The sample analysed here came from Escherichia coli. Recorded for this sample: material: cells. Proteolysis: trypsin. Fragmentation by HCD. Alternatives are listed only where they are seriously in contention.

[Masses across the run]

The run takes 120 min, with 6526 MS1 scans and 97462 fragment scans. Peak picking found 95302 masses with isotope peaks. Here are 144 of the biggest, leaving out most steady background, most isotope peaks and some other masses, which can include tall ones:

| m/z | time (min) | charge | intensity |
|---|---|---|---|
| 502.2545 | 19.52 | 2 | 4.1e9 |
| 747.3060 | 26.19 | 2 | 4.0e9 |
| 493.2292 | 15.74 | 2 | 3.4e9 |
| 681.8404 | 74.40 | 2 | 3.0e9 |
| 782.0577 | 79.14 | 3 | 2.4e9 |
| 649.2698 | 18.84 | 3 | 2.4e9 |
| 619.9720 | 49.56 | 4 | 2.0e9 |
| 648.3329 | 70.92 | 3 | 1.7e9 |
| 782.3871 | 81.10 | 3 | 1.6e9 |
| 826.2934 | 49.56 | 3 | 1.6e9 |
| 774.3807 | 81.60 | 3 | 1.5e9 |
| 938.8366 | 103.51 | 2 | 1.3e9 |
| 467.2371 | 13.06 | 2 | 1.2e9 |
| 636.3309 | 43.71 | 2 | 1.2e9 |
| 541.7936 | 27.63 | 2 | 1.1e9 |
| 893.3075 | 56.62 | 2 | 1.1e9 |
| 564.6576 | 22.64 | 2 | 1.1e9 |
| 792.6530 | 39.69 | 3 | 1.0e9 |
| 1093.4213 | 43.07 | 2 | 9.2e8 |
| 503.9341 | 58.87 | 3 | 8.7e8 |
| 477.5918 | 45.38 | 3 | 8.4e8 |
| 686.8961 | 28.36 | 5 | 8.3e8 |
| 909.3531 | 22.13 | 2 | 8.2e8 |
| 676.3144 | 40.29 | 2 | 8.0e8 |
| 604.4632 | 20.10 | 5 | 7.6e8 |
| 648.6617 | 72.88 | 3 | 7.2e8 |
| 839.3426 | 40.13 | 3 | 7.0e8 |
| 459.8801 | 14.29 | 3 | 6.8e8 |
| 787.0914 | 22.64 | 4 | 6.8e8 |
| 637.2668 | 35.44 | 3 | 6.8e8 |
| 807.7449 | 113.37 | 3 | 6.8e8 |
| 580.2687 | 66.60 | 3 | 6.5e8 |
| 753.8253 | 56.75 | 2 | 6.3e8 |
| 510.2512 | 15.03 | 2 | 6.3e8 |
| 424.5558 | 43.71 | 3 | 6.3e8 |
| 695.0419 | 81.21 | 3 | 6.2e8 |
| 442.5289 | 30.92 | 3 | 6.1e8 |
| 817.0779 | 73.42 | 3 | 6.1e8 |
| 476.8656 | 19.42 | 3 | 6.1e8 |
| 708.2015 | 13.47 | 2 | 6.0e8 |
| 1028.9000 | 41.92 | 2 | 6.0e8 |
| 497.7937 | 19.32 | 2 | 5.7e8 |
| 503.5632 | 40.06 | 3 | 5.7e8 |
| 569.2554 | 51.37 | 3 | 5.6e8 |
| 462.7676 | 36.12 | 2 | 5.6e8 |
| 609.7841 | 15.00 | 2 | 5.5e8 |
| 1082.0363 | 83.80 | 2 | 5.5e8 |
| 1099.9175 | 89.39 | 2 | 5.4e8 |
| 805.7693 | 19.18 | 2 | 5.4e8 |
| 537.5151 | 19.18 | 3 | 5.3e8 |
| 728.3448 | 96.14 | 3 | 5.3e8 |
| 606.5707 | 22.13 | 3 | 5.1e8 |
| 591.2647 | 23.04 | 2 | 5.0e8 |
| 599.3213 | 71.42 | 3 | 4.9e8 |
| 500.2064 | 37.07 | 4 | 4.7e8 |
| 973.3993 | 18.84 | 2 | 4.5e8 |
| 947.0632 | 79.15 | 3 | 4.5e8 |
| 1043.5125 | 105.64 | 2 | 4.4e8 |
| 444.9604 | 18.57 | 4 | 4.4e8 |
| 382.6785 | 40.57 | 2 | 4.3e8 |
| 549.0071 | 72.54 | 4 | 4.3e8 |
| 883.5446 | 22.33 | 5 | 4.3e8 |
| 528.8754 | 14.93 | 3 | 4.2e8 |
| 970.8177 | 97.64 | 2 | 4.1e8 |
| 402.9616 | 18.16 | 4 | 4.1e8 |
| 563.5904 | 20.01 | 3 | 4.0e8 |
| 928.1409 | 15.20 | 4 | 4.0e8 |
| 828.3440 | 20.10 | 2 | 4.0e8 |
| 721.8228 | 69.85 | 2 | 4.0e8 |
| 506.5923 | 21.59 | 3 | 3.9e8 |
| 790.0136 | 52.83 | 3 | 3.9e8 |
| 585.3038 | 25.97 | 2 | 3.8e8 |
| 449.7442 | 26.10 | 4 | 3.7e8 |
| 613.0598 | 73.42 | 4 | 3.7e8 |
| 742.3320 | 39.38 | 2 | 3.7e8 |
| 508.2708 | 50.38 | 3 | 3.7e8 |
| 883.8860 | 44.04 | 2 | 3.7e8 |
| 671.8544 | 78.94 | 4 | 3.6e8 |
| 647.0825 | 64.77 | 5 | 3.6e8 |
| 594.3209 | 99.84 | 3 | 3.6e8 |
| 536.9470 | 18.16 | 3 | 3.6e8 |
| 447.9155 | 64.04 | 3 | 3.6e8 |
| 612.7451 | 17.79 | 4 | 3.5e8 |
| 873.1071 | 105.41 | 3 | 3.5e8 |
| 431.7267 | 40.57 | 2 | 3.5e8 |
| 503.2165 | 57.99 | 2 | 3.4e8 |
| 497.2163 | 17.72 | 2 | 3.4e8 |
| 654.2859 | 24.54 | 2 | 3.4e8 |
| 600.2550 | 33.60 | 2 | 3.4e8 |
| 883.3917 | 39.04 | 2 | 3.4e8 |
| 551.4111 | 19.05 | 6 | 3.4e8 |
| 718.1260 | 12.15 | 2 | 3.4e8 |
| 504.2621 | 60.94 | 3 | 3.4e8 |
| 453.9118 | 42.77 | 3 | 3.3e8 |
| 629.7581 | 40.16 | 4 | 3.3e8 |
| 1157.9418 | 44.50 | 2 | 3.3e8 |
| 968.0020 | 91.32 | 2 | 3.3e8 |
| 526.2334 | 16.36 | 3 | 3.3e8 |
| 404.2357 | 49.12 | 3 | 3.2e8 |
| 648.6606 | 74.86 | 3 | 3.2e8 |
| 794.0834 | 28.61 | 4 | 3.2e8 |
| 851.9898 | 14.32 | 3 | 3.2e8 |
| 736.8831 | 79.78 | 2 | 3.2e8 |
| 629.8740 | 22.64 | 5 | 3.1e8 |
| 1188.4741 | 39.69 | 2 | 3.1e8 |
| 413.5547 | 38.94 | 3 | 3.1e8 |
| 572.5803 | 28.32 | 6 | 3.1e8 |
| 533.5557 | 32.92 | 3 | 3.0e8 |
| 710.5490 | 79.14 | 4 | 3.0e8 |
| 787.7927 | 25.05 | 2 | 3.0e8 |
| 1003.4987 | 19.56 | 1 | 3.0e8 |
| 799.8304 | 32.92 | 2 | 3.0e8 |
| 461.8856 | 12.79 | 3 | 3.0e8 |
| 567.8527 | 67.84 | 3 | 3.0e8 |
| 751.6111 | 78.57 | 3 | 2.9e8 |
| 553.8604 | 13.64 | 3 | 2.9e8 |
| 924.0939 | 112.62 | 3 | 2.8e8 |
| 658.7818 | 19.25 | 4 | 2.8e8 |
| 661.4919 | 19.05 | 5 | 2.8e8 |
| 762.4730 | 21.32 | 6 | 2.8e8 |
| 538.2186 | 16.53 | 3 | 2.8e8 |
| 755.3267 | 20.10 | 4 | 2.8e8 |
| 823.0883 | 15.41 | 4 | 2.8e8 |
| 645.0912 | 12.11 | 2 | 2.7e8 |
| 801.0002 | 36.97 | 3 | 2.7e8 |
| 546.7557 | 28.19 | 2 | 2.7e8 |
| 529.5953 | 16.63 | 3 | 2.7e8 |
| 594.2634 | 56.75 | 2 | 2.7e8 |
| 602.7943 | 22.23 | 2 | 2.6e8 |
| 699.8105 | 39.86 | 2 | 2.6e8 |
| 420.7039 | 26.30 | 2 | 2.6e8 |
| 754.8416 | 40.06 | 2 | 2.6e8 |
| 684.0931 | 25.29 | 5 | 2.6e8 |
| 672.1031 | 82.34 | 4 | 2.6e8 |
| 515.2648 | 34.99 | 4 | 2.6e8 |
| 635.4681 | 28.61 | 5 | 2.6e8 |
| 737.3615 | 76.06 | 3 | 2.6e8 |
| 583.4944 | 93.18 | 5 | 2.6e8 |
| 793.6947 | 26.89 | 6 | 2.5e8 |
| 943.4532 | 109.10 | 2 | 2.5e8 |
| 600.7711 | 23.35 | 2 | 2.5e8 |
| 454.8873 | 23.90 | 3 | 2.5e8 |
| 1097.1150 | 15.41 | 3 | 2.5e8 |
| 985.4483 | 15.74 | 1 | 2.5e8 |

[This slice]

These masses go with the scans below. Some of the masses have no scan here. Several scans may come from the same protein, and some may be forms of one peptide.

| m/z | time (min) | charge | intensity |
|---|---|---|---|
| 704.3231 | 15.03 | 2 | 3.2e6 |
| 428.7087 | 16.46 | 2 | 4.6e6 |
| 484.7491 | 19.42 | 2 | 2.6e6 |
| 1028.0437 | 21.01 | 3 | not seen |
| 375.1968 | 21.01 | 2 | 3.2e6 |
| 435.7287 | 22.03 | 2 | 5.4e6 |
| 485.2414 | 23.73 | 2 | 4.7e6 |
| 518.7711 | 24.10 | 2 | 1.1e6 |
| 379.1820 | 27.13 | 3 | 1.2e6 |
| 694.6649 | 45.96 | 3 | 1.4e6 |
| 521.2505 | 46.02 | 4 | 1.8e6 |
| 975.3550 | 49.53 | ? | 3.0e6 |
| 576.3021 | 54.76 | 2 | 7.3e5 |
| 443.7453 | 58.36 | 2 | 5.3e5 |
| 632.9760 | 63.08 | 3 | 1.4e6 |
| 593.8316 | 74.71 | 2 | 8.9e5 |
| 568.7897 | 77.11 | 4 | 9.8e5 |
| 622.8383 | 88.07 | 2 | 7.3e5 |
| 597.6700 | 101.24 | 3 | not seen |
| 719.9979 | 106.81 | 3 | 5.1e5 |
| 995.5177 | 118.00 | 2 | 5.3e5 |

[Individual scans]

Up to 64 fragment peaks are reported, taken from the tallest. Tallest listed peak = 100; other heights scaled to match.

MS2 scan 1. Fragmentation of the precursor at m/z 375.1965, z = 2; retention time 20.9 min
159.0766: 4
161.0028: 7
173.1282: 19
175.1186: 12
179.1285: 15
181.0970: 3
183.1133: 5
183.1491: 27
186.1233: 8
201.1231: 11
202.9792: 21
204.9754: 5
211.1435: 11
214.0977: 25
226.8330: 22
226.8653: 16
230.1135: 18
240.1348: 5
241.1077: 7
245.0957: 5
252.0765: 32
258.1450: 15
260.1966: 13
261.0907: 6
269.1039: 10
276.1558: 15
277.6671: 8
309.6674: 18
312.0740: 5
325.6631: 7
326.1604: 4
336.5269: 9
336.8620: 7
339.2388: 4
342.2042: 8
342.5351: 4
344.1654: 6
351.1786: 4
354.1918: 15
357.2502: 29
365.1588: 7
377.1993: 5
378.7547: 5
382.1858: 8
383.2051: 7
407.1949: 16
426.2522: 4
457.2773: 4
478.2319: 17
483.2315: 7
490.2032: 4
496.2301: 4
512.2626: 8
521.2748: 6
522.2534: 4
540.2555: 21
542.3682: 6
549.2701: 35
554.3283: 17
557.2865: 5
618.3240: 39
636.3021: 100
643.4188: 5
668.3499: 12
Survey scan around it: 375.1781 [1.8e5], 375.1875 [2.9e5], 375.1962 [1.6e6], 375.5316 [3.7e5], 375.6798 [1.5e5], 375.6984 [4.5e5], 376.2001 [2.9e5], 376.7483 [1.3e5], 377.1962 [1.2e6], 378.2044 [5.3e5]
Proposed peptide: ISAAMEK
Match probability: 99%
Labelled peaks:
y2 276.1558
y3 407.1949
y4 478.2319
y5 549.2701
y6 636.3021
b2 201.1231
y2-H2O 258.1450
b2-H2O 183.1133
a2 173.1282
int(SAA) 230.1135

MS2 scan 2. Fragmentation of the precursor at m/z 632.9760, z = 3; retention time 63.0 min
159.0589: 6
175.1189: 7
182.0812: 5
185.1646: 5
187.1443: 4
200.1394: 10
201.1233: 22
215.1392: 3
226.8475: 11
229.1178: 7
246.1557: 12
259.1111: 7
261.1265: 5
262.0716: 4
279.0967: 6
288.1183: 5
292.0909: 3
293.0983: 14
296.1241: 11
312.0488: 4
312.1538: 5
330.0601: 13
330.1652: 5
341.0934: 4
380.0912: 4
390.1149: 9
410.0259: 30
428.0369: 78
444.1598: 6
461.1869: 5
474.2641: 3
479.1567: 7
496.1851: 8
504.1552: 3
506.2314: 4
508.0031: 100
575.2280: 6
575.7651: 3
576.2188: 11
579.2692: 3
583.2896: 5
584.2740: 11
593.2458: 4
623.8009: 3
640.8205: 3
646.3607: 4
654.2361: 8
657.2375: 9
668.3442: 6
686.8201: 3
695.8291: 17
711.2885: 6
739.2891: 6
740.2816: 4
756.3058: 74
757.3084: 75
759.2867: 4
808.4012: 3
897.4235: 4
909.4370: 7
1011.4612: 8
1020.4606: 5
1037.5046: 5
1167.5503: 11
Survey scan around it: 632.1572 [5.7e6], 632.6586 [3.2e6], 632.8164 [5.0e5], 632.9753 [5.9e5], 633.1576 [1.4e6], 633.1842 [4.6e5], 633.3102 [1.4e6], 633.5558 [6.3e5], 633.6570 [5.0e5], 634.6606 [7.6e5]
Proposed peptide: DLTADTIGVNNDGHLDAR
Match probability: 99%
Labelled peaks:
y1 175.1189
y2 246.1557
y4 474.2641
y6 668.3442
y8 897.4235
y9 1011.4612
y9++ 506.2314
y11 1167.5503
y11++ 584.2740
y12++ 640.8205
b2 229.1178
b3 330.1652
y11-NH3++ 575.7651
b3-H2O 312.1538
a2 201.1233

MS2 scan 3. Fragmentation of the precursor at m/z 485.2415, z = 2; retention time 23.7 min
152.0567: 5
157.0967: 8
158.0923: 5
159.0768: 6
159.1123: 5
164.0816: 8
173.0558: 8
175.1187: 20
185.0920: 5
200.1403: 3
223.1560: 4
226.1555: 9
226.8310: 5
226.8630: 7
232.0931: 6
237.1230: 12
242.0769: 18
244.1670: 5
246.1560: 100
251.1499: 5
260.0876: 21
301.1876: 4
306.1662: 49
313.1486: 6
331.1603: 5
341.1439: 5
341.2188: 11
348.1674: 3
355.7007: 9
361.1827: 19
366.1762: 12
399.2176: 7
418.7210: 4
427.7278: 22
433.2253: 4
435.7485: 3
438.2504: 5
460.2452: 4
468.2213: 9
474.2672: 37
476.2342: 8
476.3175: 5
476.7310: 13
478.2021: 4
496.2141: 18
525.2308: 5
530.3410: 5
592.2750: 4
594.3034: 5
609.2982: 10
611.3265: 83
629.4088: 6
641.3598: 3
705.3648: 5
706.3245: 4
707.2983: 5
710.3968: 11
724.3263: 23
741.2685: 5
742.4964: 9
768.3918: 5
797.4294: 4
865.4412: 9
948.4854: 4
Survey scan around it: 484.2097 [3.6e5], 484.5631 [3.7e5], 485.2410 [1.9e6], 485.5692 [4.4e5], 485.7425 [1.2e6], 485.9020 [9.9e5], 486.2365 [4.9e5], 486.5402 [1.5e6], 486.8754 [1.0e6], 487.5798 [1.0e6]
Proposed peptide: N(+0.98)GSVHIDAR
Match probability: 99%
Labelled peaks:
y1 175.1187
y2 246.1560
y3 361.1827
y4 474.2672
y5 611.3265
y5++ 306.1662
y6 710.3968
y6++ 355.7007
y7 797.4294
y7++ 399.2176
y8++ 427.7278
b2 173.0558
b3 260.0876
b5 496.2141
b6 609.2982
b7 724.3263
y1-NH3 158.0923
y5-NH3 594.3034
y8-H2O++ 418.7210
b3-H2O 242.0769
b4-H2O 341.1439
b5-H2O 478.2021
b6-NH3 592.2750
b7-NH3 707.2983
a3 232.0931
a5 468.2213
precursor-H2O++ 476.2342
precursor-NH3++ 476.7310
int(HI-CO) 223.1560
int(HI) 251.1499
int(HID) 366.1762

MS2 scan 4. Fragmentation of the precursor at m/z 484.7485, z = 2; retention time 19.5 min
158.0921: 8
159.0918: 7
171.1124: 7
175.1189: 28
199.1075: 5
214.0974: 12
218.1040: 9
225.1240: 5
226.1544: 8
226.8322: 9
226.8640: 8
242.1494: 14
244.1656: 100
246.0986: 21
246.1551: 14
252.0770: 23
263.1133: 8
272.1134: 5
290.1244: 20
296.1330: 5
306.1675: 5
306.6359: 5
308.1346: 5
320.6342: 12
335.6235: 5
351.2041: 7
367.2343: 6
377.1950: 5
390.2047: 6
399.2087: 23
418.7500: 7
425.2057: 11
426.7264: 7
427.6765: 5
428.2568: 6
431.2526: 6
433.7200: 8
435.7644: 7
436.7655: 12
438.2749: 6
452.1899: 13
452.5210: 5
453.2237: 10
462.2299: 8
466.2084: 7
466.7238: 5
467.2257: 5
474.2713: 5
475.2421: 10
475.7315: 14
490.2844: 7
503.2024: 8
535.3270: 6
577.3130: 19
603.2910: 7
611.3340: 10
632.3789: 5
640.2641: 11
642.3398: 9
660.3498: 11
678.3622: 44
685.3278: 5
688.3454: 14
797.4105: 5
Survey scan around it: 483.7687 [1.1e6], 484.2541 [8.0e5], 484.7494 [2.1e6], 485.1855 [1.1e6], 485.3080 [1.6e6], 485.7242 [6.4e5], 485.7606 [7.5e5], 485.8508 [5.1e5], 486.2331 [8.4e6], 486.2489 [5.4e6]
Against scan 3, the neutral mass is about 0.99 Da lighter. Recurring here: that scan's y1, y2, y4, y5 and y5++.
Proposed peptide: NGSVHIDAR
Match probability: 90%
Labelled peaks:
y1 175.1189
y2 246.1551
y4 474.2713
y5 611.3340
y5++ 306.1675
y1-NH3 158.0921
y7-H2O++ 390.2047

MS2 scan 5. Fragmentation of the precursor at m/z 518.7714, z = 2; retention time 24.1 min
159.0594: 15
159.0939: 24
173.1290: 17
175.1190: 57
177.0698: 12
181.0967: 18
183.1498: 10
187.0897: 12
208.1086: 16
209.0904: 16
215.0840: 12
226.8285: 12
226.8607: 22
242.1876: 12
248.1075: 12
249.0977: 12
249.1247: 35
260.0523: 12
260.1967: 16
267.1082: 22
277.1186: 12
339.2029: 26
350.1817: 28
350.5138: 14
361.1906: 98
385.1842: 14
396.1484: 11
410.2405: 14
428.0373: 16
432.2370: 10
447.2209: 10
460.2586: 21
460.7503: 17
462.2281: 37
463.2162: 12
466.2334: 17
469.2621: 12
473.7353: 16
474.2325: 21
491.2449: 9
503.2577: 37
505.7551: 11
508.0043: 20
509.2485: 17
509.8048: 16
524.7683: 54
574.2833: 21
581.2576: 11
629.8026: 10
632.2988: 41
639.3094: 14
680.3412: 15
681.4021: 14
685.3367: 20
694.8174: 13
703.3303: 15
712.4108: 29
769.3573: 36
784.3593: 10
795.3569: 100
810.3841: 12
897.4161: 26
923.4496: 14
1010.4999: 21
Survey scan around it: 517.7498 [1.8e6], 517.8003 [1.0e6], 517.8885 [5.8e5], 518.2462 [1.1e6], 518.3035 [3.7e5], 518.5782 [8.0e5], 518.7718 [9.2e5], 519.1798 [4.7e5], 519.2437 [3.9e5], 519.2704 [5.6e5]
Proposed peptide: LKDVDTSMK
Match probability: 99%
Labelled peaks:
y4 466.2334
y5 581.2576
y7 795.3569
y8 923.4496
y8++ 462.2281
b2 242.1876
b3-H2O 339.2029

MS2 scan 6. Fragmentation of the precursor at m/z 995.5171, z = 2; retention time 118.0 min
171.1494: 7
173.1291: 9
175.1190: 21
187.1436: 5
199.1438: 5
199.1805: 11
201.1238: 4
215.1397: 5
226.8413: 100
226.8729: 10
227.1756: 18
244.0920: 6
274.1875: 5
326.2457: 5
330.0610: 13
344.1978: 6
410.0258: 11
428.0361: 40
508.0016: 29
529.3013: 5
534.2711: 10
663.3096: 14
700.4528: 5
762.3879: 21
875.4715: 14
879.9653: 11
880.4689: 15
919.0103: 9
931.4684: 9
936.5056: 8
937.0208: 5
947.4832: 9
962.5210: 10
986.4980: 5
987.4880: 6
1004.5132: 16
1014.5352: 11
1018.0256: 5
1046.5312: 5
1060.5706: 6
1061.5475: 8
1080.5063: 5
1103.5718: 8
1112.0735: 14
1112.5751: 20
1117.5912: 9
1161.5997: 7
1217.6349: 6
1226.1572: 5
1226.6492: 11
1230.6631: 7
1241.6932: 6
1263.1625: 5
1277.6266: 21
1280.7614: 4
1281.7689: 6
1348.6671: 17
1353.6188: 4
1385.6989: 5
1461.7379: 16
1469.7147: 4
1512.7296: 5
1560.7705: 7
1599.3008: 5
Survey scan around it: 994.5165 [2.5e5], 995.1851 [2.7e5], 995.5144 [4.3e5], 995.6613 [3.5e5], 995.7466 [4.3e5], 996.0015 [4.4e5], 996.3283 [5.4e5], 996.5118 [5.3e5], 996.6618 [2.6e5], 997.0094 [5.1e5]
Proposed peptide: ASASLVLAGC(+57.02)IAEGTTVVDR
Match probability: 90%
Labelled peaks:
y1 175.1190
y9 947.4832
y10 1060.5706
y12 1277.6266
y13 1348.6671
y14 1461.7379
b6 529.3013

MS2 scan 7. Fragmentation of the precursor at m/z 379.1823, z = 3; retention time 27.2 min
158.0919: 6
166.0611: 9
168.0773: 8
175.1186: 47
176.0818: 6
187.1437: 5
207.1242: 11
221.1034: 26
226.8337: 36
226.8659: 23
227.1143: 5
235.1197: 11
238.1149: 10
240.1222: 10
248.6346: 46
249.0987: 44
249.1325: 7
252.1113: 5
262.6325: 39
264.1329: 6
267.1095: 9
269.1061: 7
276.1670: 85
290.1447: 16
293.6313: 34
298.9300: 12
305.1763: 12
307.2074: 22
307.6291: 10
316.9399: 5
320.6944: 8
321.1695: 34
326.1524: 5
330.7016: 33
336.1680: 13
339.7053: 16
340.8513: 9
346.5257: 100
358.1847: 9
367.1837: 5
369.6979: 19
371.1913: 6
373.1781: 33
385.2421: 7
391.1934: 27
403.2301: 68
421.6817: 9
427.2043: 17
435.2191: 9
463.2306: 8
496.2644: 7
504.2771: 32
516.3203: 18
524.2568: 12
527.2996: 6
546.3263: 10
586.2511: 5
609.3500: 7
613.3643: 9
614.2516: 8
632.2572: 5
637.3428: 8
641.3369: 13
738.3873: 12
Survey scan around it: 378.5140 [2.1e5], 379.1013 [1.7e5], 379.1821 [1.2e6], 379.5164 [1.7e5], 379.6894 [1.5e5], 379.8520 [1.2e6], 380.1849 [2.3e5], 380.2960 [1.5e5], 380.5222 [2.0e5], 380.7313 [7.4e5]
Proposed peptide: EHMPHIDTR
Match probability: 99%
Labelled peaks:
y1 175.1186
y2 276.1670
y3 391.1934
y4 504.2771
y5 641.3369
y5++ 321.1695
y6 738.3873
y6++ 369.6979
y7++ 435.2191
y8+++ 336.1680
b2 267.1095
b5 632.2572
b6++ 373.1781
y1-NH3 158.0919
b2-H2O 249.0987
b5-H2O 614.2516
b5-H2O++ 307.6291
b7-H2O++ 421.6817
int(PHID) 463.2306

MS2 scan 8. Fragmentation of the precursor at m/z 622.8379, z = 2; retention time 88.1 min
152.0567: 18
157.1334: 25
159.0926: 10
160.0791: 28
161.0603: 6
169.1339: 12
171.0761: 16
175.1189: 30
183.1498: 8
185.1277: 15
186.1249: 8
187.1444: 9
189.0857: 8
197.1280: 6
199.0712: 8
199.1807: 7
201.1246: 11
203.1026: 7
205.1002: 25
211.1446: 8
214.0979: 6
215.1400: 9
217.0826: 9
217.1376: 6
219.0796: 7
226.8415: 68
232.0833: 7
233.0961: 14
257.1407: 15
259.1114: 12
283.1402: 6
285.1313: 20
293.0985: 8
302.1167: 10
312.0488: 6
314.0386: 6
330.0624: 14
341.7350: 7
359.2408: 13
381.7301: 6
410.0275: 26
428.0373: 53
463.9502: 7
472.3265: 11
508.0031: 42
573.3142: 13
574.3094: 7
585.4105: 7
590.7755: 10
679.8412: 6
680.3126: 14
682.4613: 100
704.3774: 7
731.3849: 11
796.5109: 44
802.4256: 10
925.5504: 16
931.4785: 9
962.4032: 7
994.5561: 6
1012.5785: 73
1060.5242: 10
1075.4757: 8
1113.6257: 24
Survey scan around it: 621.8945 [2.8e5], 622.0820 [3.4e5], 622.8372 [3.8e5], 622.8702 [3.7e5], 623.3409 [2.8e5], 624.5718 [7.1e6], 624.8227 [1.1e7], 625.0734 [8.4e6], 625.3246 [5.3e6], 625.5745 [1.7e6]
Proposed peptide: MTSENPLLALR
Match probability: 99%
Labelled peaks:
y1 175.1189
y3 359.2408
y4 472.3265
y5 585.4105
y6 682.4613
y6++ 341.7350
y7 796.5109
y8 925.5504
y9 1012.5785
y10 1113.6257
b2 233.0961
b3-H2O 302.1167
a2 205.1002

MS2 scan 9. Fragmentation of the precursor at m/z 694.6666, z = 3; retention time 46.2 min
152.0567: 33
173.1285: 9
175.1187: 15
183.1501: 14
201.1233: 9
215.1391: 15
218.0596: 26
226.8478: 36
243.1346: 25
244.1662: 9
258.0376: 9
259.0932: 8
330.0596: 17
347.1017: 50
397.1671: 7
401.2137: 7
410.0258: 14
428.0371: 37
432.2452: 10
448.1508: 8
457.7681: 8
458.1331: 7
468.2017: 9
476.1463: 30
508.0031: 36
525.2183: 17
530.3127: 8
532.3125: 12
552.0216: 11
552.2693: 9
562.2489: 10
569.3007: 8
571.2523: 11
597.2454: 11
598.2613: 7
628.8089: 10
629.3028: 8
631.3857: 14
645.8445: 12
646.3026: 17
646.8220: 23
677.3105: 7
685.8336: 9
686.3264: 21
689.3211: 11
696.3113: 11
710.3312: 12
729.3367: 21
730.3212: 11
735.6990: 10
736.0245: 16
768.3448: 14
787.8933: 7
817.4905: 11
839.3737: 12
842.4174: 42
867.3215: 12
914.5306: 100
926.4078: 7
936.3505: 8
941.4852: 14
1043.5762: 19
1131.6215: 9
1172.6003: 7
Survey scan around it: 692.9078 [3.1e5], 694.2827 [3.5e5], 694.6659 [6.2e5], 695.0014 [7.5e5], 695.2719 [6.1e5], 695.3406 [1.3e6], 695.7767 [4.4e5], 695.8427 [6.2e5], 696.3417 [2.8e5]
Proposed peptide: MGAHAEIESNTVIC(+57.02)HGVEK
Match probability: 99%
Labelled peaks:
y4 432.2452
y5 569.3007
y6 729.3367
y7 842.4174
y8 941.4852
b4 397.1671
b5 468.2017
b6 597.2454
b7 710.3312
b8 839.3737
b9 926.4078
b11++ 571.2523
y5-NH3 552.2693
b11-H2O++ 562.2489

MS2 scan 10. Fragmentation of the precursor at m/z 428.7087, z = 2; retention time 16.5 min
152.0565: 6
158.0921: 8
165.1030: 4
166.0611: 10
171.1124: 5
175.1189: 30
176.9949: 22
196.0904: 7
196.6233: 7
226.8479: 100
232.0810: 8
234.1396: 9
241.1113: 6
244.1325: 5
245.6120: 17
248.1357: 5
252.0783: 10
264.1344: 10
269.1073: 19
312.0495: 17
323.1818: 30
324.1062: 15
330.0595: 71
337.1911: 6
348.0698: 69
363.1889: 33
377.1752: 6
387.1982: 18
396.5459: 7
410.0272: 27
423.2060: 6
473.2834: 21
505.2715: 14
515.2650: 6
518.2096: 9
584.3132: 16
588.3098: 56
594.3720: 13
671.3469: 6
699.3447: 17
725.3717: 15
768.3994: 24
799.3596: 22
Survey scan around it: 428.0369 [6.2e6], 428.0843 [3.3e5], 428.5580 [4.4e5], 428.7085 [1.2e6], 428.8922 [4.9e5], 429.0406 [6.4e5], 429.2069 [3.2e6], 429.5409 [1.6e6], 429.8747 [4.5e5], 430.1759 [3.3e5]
Proposed peptide: MHDANIR
Match probability: 98%
Labelled peaks:
y1 175.1189
y4 473.2834
y5 588.3098
y6 725.3717
y6++ 363.1889
b2 269.1073
y1-NH3 158.0921
a2 241.1113

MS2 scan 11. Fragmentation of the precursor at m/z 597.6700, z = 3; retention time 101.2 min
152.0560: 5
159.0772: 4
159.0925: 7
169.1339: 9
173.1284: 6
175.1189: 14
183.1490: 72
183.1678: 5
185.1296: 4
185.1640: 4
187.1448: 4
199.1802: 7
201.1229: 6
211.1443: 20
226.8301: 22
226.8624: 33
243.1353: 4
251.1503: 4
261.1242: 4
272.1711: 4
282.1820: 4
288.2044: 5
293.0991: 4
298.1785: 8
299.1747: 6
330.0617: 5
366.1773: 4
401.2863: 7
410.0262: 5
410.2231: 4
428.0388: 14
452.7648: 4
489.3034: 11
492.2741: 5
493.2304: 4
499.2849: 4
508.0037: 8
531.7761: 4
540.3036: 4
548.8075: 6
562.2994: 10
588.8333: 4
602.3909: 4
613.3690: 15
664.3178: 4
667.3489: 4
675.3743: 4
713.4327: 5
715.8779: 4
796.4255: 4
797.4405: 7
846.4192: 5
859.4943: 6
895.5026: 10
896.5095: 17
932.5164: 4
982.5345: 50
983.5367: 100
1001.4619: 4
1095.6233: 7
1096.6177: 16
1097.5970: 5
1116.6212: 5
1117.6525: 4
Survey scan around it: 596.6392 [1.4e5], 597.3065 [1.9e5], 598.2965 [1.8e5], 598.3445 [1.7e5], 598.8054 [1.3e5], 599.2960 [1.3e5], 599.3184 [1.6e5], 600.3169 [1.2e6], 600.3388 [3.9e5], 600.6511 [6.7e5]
Proposed peptide: PVDLHISGLEQLGATIK
Match probability: 55%
Close rivals: something else (45%)
Labelled peaks:
y5 489.3034
y6 602.3909
y8 859.4943
y11 1116.6212
b5 562.2994
b6 675.3743
b8++ 410.2231
b9 932.5164
b14++ 715.8779
y7-NH3 713.4327
a2 169.1339

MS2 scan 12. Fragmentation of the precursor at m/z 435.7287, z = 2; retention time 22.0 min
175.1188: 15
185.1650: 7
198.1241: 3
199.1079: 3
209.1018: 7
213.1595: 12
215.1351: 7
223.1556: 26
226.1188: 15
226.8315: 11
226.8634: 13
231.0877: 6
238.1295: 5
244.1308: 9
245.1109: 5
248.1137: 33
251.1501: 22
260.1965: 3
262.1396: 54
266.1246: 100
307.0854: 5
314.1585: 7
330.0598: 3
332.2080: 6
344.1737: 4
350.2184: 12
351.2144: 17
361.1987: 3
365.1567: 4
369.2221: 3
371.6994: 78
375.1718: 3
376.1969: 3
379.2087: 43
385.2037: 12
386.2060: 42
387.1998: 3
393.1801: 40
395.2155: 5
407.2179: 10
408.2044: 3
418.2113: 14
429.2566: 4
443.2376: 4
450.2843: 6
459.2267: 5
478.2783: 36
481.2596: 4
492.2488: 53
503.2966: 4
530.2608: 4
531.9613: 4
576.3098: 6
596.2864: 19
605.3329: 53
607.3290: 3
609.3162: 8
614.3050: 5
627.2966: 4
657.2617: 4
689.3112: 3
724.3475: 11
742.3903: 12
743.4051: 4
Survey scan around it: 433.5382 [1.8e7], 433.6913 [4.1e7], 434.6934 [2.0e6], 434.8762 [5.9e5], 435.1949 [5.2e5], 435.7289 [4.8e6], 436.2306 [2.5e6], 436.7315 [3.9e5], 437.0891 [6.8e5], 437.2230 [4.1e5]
Proposed peptide: GAHIVMDK
Match probability: 99%
Labelled peaks:
y2 262.1396
y3 393.1801
y4 492.2488
y5 605.3329
y6 742.3903
y6++ 371.6994
y7++ 407.2179
b3 266.1246
b4 379.2087
b5 478.2783
b6 609.3162
b7 724.3475
y2-H2O 244.1308
y2-NH3 245.1109
y3-H2O 375.1718
b3-H2O 248.1137
b4-H2O 361.1987
a3 238.1295
a4 351.2144
a5 450.2843
int(IV-CO) 185.1650
int(AH) 209.1018
int(IV) 213.1595
int(HI-CO) 223.1556
int(HI) 251.1501
int(HIV) 350.2184
int(IVMD) 459.2267
int(HIVM) 481.2596

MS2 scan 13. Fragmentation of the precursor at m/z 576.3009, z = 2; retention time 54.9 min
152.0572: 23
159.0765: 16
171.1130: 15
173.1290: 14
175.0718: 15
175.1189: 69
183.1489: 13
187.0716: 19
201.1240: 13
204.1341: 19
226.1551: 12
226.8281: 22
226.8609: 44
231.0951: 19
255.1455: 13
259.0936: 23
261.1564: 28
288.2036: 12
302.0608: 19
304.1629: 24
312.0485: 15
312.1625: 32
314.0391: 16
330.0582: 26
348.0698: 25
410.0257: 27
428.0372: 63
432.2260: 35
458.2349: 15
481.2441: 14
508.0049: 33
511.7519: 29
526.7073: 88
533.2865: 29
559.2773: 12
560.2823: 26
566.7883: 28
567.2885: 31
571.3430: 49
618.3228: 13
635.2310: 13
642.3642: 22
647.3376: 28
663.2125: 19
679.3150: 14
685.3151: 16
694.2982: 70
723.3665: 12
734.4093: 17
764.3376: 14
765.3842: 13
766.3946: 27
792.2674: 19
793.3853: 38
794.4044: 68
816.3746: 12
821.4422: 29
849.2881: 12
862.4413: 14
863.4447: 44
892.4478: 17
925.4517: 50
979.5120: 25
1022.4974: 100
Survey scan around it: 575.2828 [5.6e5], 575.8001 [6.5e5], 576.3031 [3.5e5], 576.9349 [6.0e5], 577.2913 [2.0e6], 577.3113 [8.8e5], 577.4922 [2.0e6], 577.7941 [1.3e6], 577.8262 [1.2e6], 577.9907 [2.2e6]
Proposed peptide: KPMFTLEER via the M+1 peak
Match probability: 99%
Labelled peaks:
y1 175.1189
y2 304.1629
y5 647.3376
y6 794.4044
y7 925.4517
y8 1022.4974
y8++ 511.7519
b2 226.1551
precursor-NH3++ 567.2885

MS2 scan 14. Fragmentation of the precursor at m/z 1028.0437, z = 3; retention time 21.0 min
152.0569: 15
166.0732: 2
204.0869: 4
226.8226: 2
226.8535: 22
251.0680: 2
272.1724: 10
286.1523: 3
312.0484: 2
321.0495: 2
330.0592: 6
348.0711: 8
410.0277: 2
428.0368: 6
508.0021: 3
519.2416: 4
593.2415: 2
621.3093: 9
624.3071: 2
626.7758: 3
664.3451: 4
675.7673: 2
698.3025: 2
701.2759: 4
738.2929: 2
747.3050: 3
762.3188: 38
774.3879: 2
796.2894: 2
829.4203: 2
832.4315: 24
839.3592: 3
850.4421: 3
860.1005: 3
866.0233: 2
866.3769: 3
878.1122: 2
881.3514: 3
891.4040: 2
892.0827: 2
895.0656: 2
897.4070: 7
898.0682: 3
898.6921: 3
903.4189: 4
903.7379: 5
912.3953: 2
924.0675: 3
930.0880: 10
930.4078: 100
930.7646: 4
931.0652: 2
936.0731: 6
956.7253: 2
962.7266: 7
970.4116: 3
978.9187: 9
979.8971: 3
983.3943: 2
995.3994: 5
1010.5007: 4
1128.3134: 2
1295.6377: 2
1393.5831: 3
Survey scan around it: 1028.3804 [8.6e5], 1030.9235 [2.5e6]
Proposed peptide: unassigned

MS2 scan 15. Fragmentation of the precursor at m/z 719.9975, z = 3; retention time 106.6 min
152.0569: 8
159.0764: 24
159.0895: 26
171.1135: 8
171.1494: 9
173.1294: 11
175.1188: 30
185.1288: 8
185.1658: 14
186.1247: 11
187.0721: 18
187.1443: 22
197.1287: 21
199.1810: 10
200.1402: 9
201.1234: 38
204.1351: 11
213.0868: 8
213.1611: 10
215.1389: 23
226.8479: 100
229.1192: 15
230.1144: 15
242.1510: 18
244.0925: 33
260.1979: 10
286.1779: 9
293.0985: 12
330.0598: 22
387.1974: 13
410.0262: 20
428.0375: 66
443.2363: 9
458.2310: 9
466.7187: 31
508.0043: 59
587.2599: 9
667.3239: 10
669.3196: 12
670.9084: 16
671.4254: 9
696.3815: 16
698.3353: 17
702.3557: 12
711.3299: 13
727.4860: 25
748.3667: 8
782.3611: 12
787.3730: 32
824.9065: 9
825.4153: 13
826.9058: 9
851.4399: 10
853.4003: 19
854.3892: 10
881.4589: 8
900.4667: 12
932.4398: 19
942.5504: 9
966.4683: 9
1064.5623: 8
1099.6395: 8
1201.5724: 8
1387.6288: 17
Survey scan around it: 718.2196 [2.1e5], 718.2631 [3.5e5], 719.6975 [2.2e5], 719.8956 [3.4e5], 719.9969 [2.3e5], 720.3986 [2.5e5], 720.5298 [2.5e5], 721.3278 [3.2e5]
Proposed peptide: DAGADIEVGEDWISLDMHGK
Match probability: 90%
Labelled peaks:
y2 204.1351
y5 587.2599
y7 787.3730
y8 900.4667
y10 1201.5724
y12 1387.6288
b2 187.0721
b3 244.0925
y2-H2O 186.1247
a2 159.0764
imm W 159.0895

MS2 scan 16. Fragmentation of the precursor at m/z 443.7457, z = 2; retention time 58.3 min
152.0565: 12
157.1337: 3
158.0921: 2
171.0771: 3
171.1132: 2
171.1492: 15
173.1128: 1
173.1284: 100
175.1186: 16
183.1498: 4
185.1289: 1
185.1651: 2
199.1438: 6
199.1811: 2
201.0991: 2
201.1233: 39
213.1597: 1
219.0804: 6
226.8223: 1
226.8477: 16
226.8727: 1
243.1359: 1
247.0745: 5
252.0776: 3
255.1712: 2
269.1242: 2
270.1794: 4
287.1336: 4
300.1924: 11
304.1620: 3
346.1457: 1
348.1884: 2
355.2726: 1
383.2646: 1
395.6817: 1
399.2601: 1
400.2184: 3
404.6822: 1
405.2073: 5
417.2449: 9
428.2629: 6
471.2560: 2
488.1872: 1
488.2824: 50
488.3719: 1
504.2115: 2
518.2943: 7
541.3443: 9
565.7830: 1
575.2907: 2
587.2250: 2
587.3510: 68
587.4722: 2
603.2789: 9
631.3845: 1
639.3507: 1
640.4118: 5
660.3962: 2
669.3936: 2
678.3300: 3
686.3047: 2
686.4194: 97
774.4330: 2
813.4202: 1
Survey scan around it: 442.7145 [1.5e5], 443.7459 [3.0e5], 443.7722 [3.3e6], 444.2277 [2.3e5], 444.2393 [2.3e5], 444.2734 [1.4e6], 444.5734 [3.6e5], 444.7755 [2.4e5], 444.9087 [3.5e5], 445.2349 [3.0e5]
Proposed peptide: DMVIGPVR
Match probability: 90%
Labelled peaks:
y1 175.1186
y4 428.2629
y5 541.3443
y6 640.4118
b2 247.0745
b3 346.1457
y1-NH3 158.0921
a2 219.0804
Probably mixed in: SIVVAIER (2+), giving b2 201.1233, b3 300.1924, y2 304.1620, b4 399.2601, y3 417.2449, y4 488.2824, y5 587.3510, y6 686.4194

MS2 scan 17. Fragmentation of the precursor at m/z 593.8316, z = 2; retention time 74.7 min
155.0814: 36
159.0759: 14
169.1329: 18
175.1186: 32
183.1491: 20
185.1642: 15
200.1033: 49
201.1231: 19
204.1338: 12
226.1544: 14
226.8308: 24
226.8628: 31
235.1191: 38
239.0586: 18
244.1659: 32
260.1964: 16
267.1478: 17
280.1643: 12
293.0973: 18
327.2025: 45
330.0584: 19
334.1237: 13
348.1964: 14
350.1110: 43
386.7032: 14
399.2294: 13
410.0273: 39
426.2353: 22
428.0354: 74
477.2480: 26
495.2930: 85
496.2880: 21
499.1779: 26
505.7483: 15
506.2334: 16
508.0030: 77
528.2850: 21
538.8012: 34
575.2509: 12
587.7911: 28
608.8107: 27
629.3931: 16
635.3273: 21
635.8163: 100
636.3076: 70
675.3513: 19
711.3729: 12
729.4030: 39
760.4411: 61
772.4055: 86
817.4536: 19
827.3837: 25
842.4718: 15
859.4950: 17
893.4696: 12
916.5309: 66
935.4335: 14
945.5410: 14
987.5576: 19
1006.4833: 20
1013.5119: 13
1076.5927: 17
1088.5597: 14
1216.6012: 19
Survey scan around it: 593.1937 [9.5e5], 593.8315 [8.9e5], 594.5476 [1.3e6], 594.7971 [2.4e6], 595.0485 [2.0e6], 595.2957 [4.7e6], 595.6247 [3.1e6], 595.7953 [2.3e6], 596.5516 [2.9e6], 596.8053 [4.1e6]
Proposed peptide: AGAAGVMQQIIK
Match probability: 90%
Labelled peaks:
y2 260.1964
y5 629.3931
y6 760.4411
y7 859.4950
y8 916.5309
y9 987.5576
b3 200.1033
y7-NH3 842.4718

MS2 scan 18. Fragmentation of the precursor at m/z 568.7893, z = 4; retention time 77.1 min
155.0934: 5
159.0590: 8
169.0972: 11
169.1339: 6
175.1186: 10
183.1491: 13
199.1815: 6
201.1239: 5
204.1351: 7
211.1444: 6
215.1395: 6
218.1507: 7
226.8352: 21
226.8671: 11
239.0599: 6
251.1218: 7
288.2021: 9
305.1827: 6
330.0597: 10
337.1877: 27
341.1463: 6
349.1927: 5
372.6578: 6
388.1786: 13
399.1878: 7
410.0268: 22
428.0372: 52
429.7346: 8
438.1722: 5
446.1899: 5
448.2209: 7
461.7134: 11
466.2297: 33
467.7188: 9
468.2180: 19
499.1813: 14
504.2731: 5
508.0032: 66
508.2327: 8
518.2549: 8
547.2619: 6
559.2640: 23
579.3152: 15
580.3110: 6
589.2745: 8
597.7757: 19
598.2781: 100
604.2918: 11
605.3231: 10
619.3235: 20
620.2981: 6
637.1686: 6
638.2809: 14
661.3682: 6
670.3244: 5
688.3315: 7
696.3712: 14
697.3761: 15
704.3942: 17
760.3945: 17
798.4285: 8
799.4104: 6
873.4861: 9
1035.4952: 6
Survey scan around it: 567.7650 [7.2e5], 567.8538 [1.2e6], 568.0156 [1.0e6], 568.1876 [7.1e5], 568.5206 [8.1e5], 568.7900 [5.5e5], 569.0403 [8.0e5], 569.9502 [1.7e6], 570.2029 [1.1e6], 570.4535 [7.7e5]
Proposed peptide: HQGDVTHFLPENVHQALMAK
Match probability: 90%
Labelled peaks:
y2 218.1507
y3 349.1927
y6 661.3682
y7 798.4285
y11++ 619.3235
b4 438.1722
b6 638.2809
b7++ 388.1786
b8++ 461.7134
b9 1035.4952
b9++ 518.2549
b12++ 688.3315
b16+++ 604.2918
y2-NH3 201.1239

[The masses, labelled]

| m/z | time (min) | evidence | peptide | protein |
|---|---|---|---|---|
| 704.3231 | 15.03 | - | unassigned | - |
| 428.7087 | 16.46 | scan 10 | MHDANIR | dapB |
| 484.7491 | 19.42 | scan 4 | NGSVHIDAR | murA |
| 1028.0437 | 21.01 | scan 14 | unassigned | - |
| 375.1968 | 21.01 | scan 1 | ISAAMEK | atpH |
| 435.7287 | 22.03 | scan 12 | GAHIVMDK | murA |
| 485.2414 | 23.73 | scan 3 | N(+0.98)GSVHIDAR | murA |
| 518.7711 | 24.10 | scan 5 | LKDVDTSMK | murA |
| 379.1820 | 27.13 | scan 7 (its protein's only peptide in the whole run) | EHMPHIDTR | trkA (rests on one peptide) |
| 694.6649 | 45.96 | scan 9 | MGAHAEIESNTVIC(+57.02)HGVEK | murA |
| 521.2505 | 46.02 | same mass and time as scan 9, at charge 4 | MGAHAEIESNTVIC(+57.02)HGVEK | murA |
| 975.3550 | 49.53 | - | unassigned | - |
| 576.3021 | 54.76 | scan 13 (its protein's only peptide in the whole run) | KPMFTLEER via the M+1 peak | coaD (rests on one peptide) |
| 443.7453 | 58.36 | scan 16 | DMVIGPVR | moaC |
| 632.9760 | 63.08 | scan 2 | DLTADTIGVNNDGHLDAR | - |
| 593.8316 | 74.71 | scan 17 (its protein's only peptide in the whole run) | AGAAGVMQQIIK | rlmD (rests on one peptide) |
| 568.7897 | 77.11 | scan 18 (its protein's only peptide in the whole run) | HQGDVTHFLPENVHQALMAK | coaD (rests on one peptide) |
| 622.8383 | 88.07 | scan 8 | MTSENPLLALR | pheA |
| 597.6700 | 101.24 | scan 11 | PVDLHISGLEQLGATIK (uncertain) | murA, if the peptide is right |
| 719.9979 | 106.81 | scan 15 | DAGADIEVGEDWISLDMHGK | murA |
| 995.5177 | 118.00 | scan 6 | ASASLVLAGC(+57.02)IAEGTTVVDR | murA |

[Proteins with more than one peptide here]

- Scans 3, 4, 5, 6, 9, 12 and 15: 6 peptides of UDP-N-acetylglucosamine 1-carboxyvinyltransferase (murA, Q8X9J9). These scans cover residues 47-55, 67-75, 153-160, 268-287, 341-359 and 372-391 of its 419 residues. Scan 11 may belong here too.
- Scans 13 and 18: 2 peptides of Phosphopantetheine adenylyltransferase (coaD, P0A6I7). These scans cover residues 43-51 and 138-157 of its 159 residues.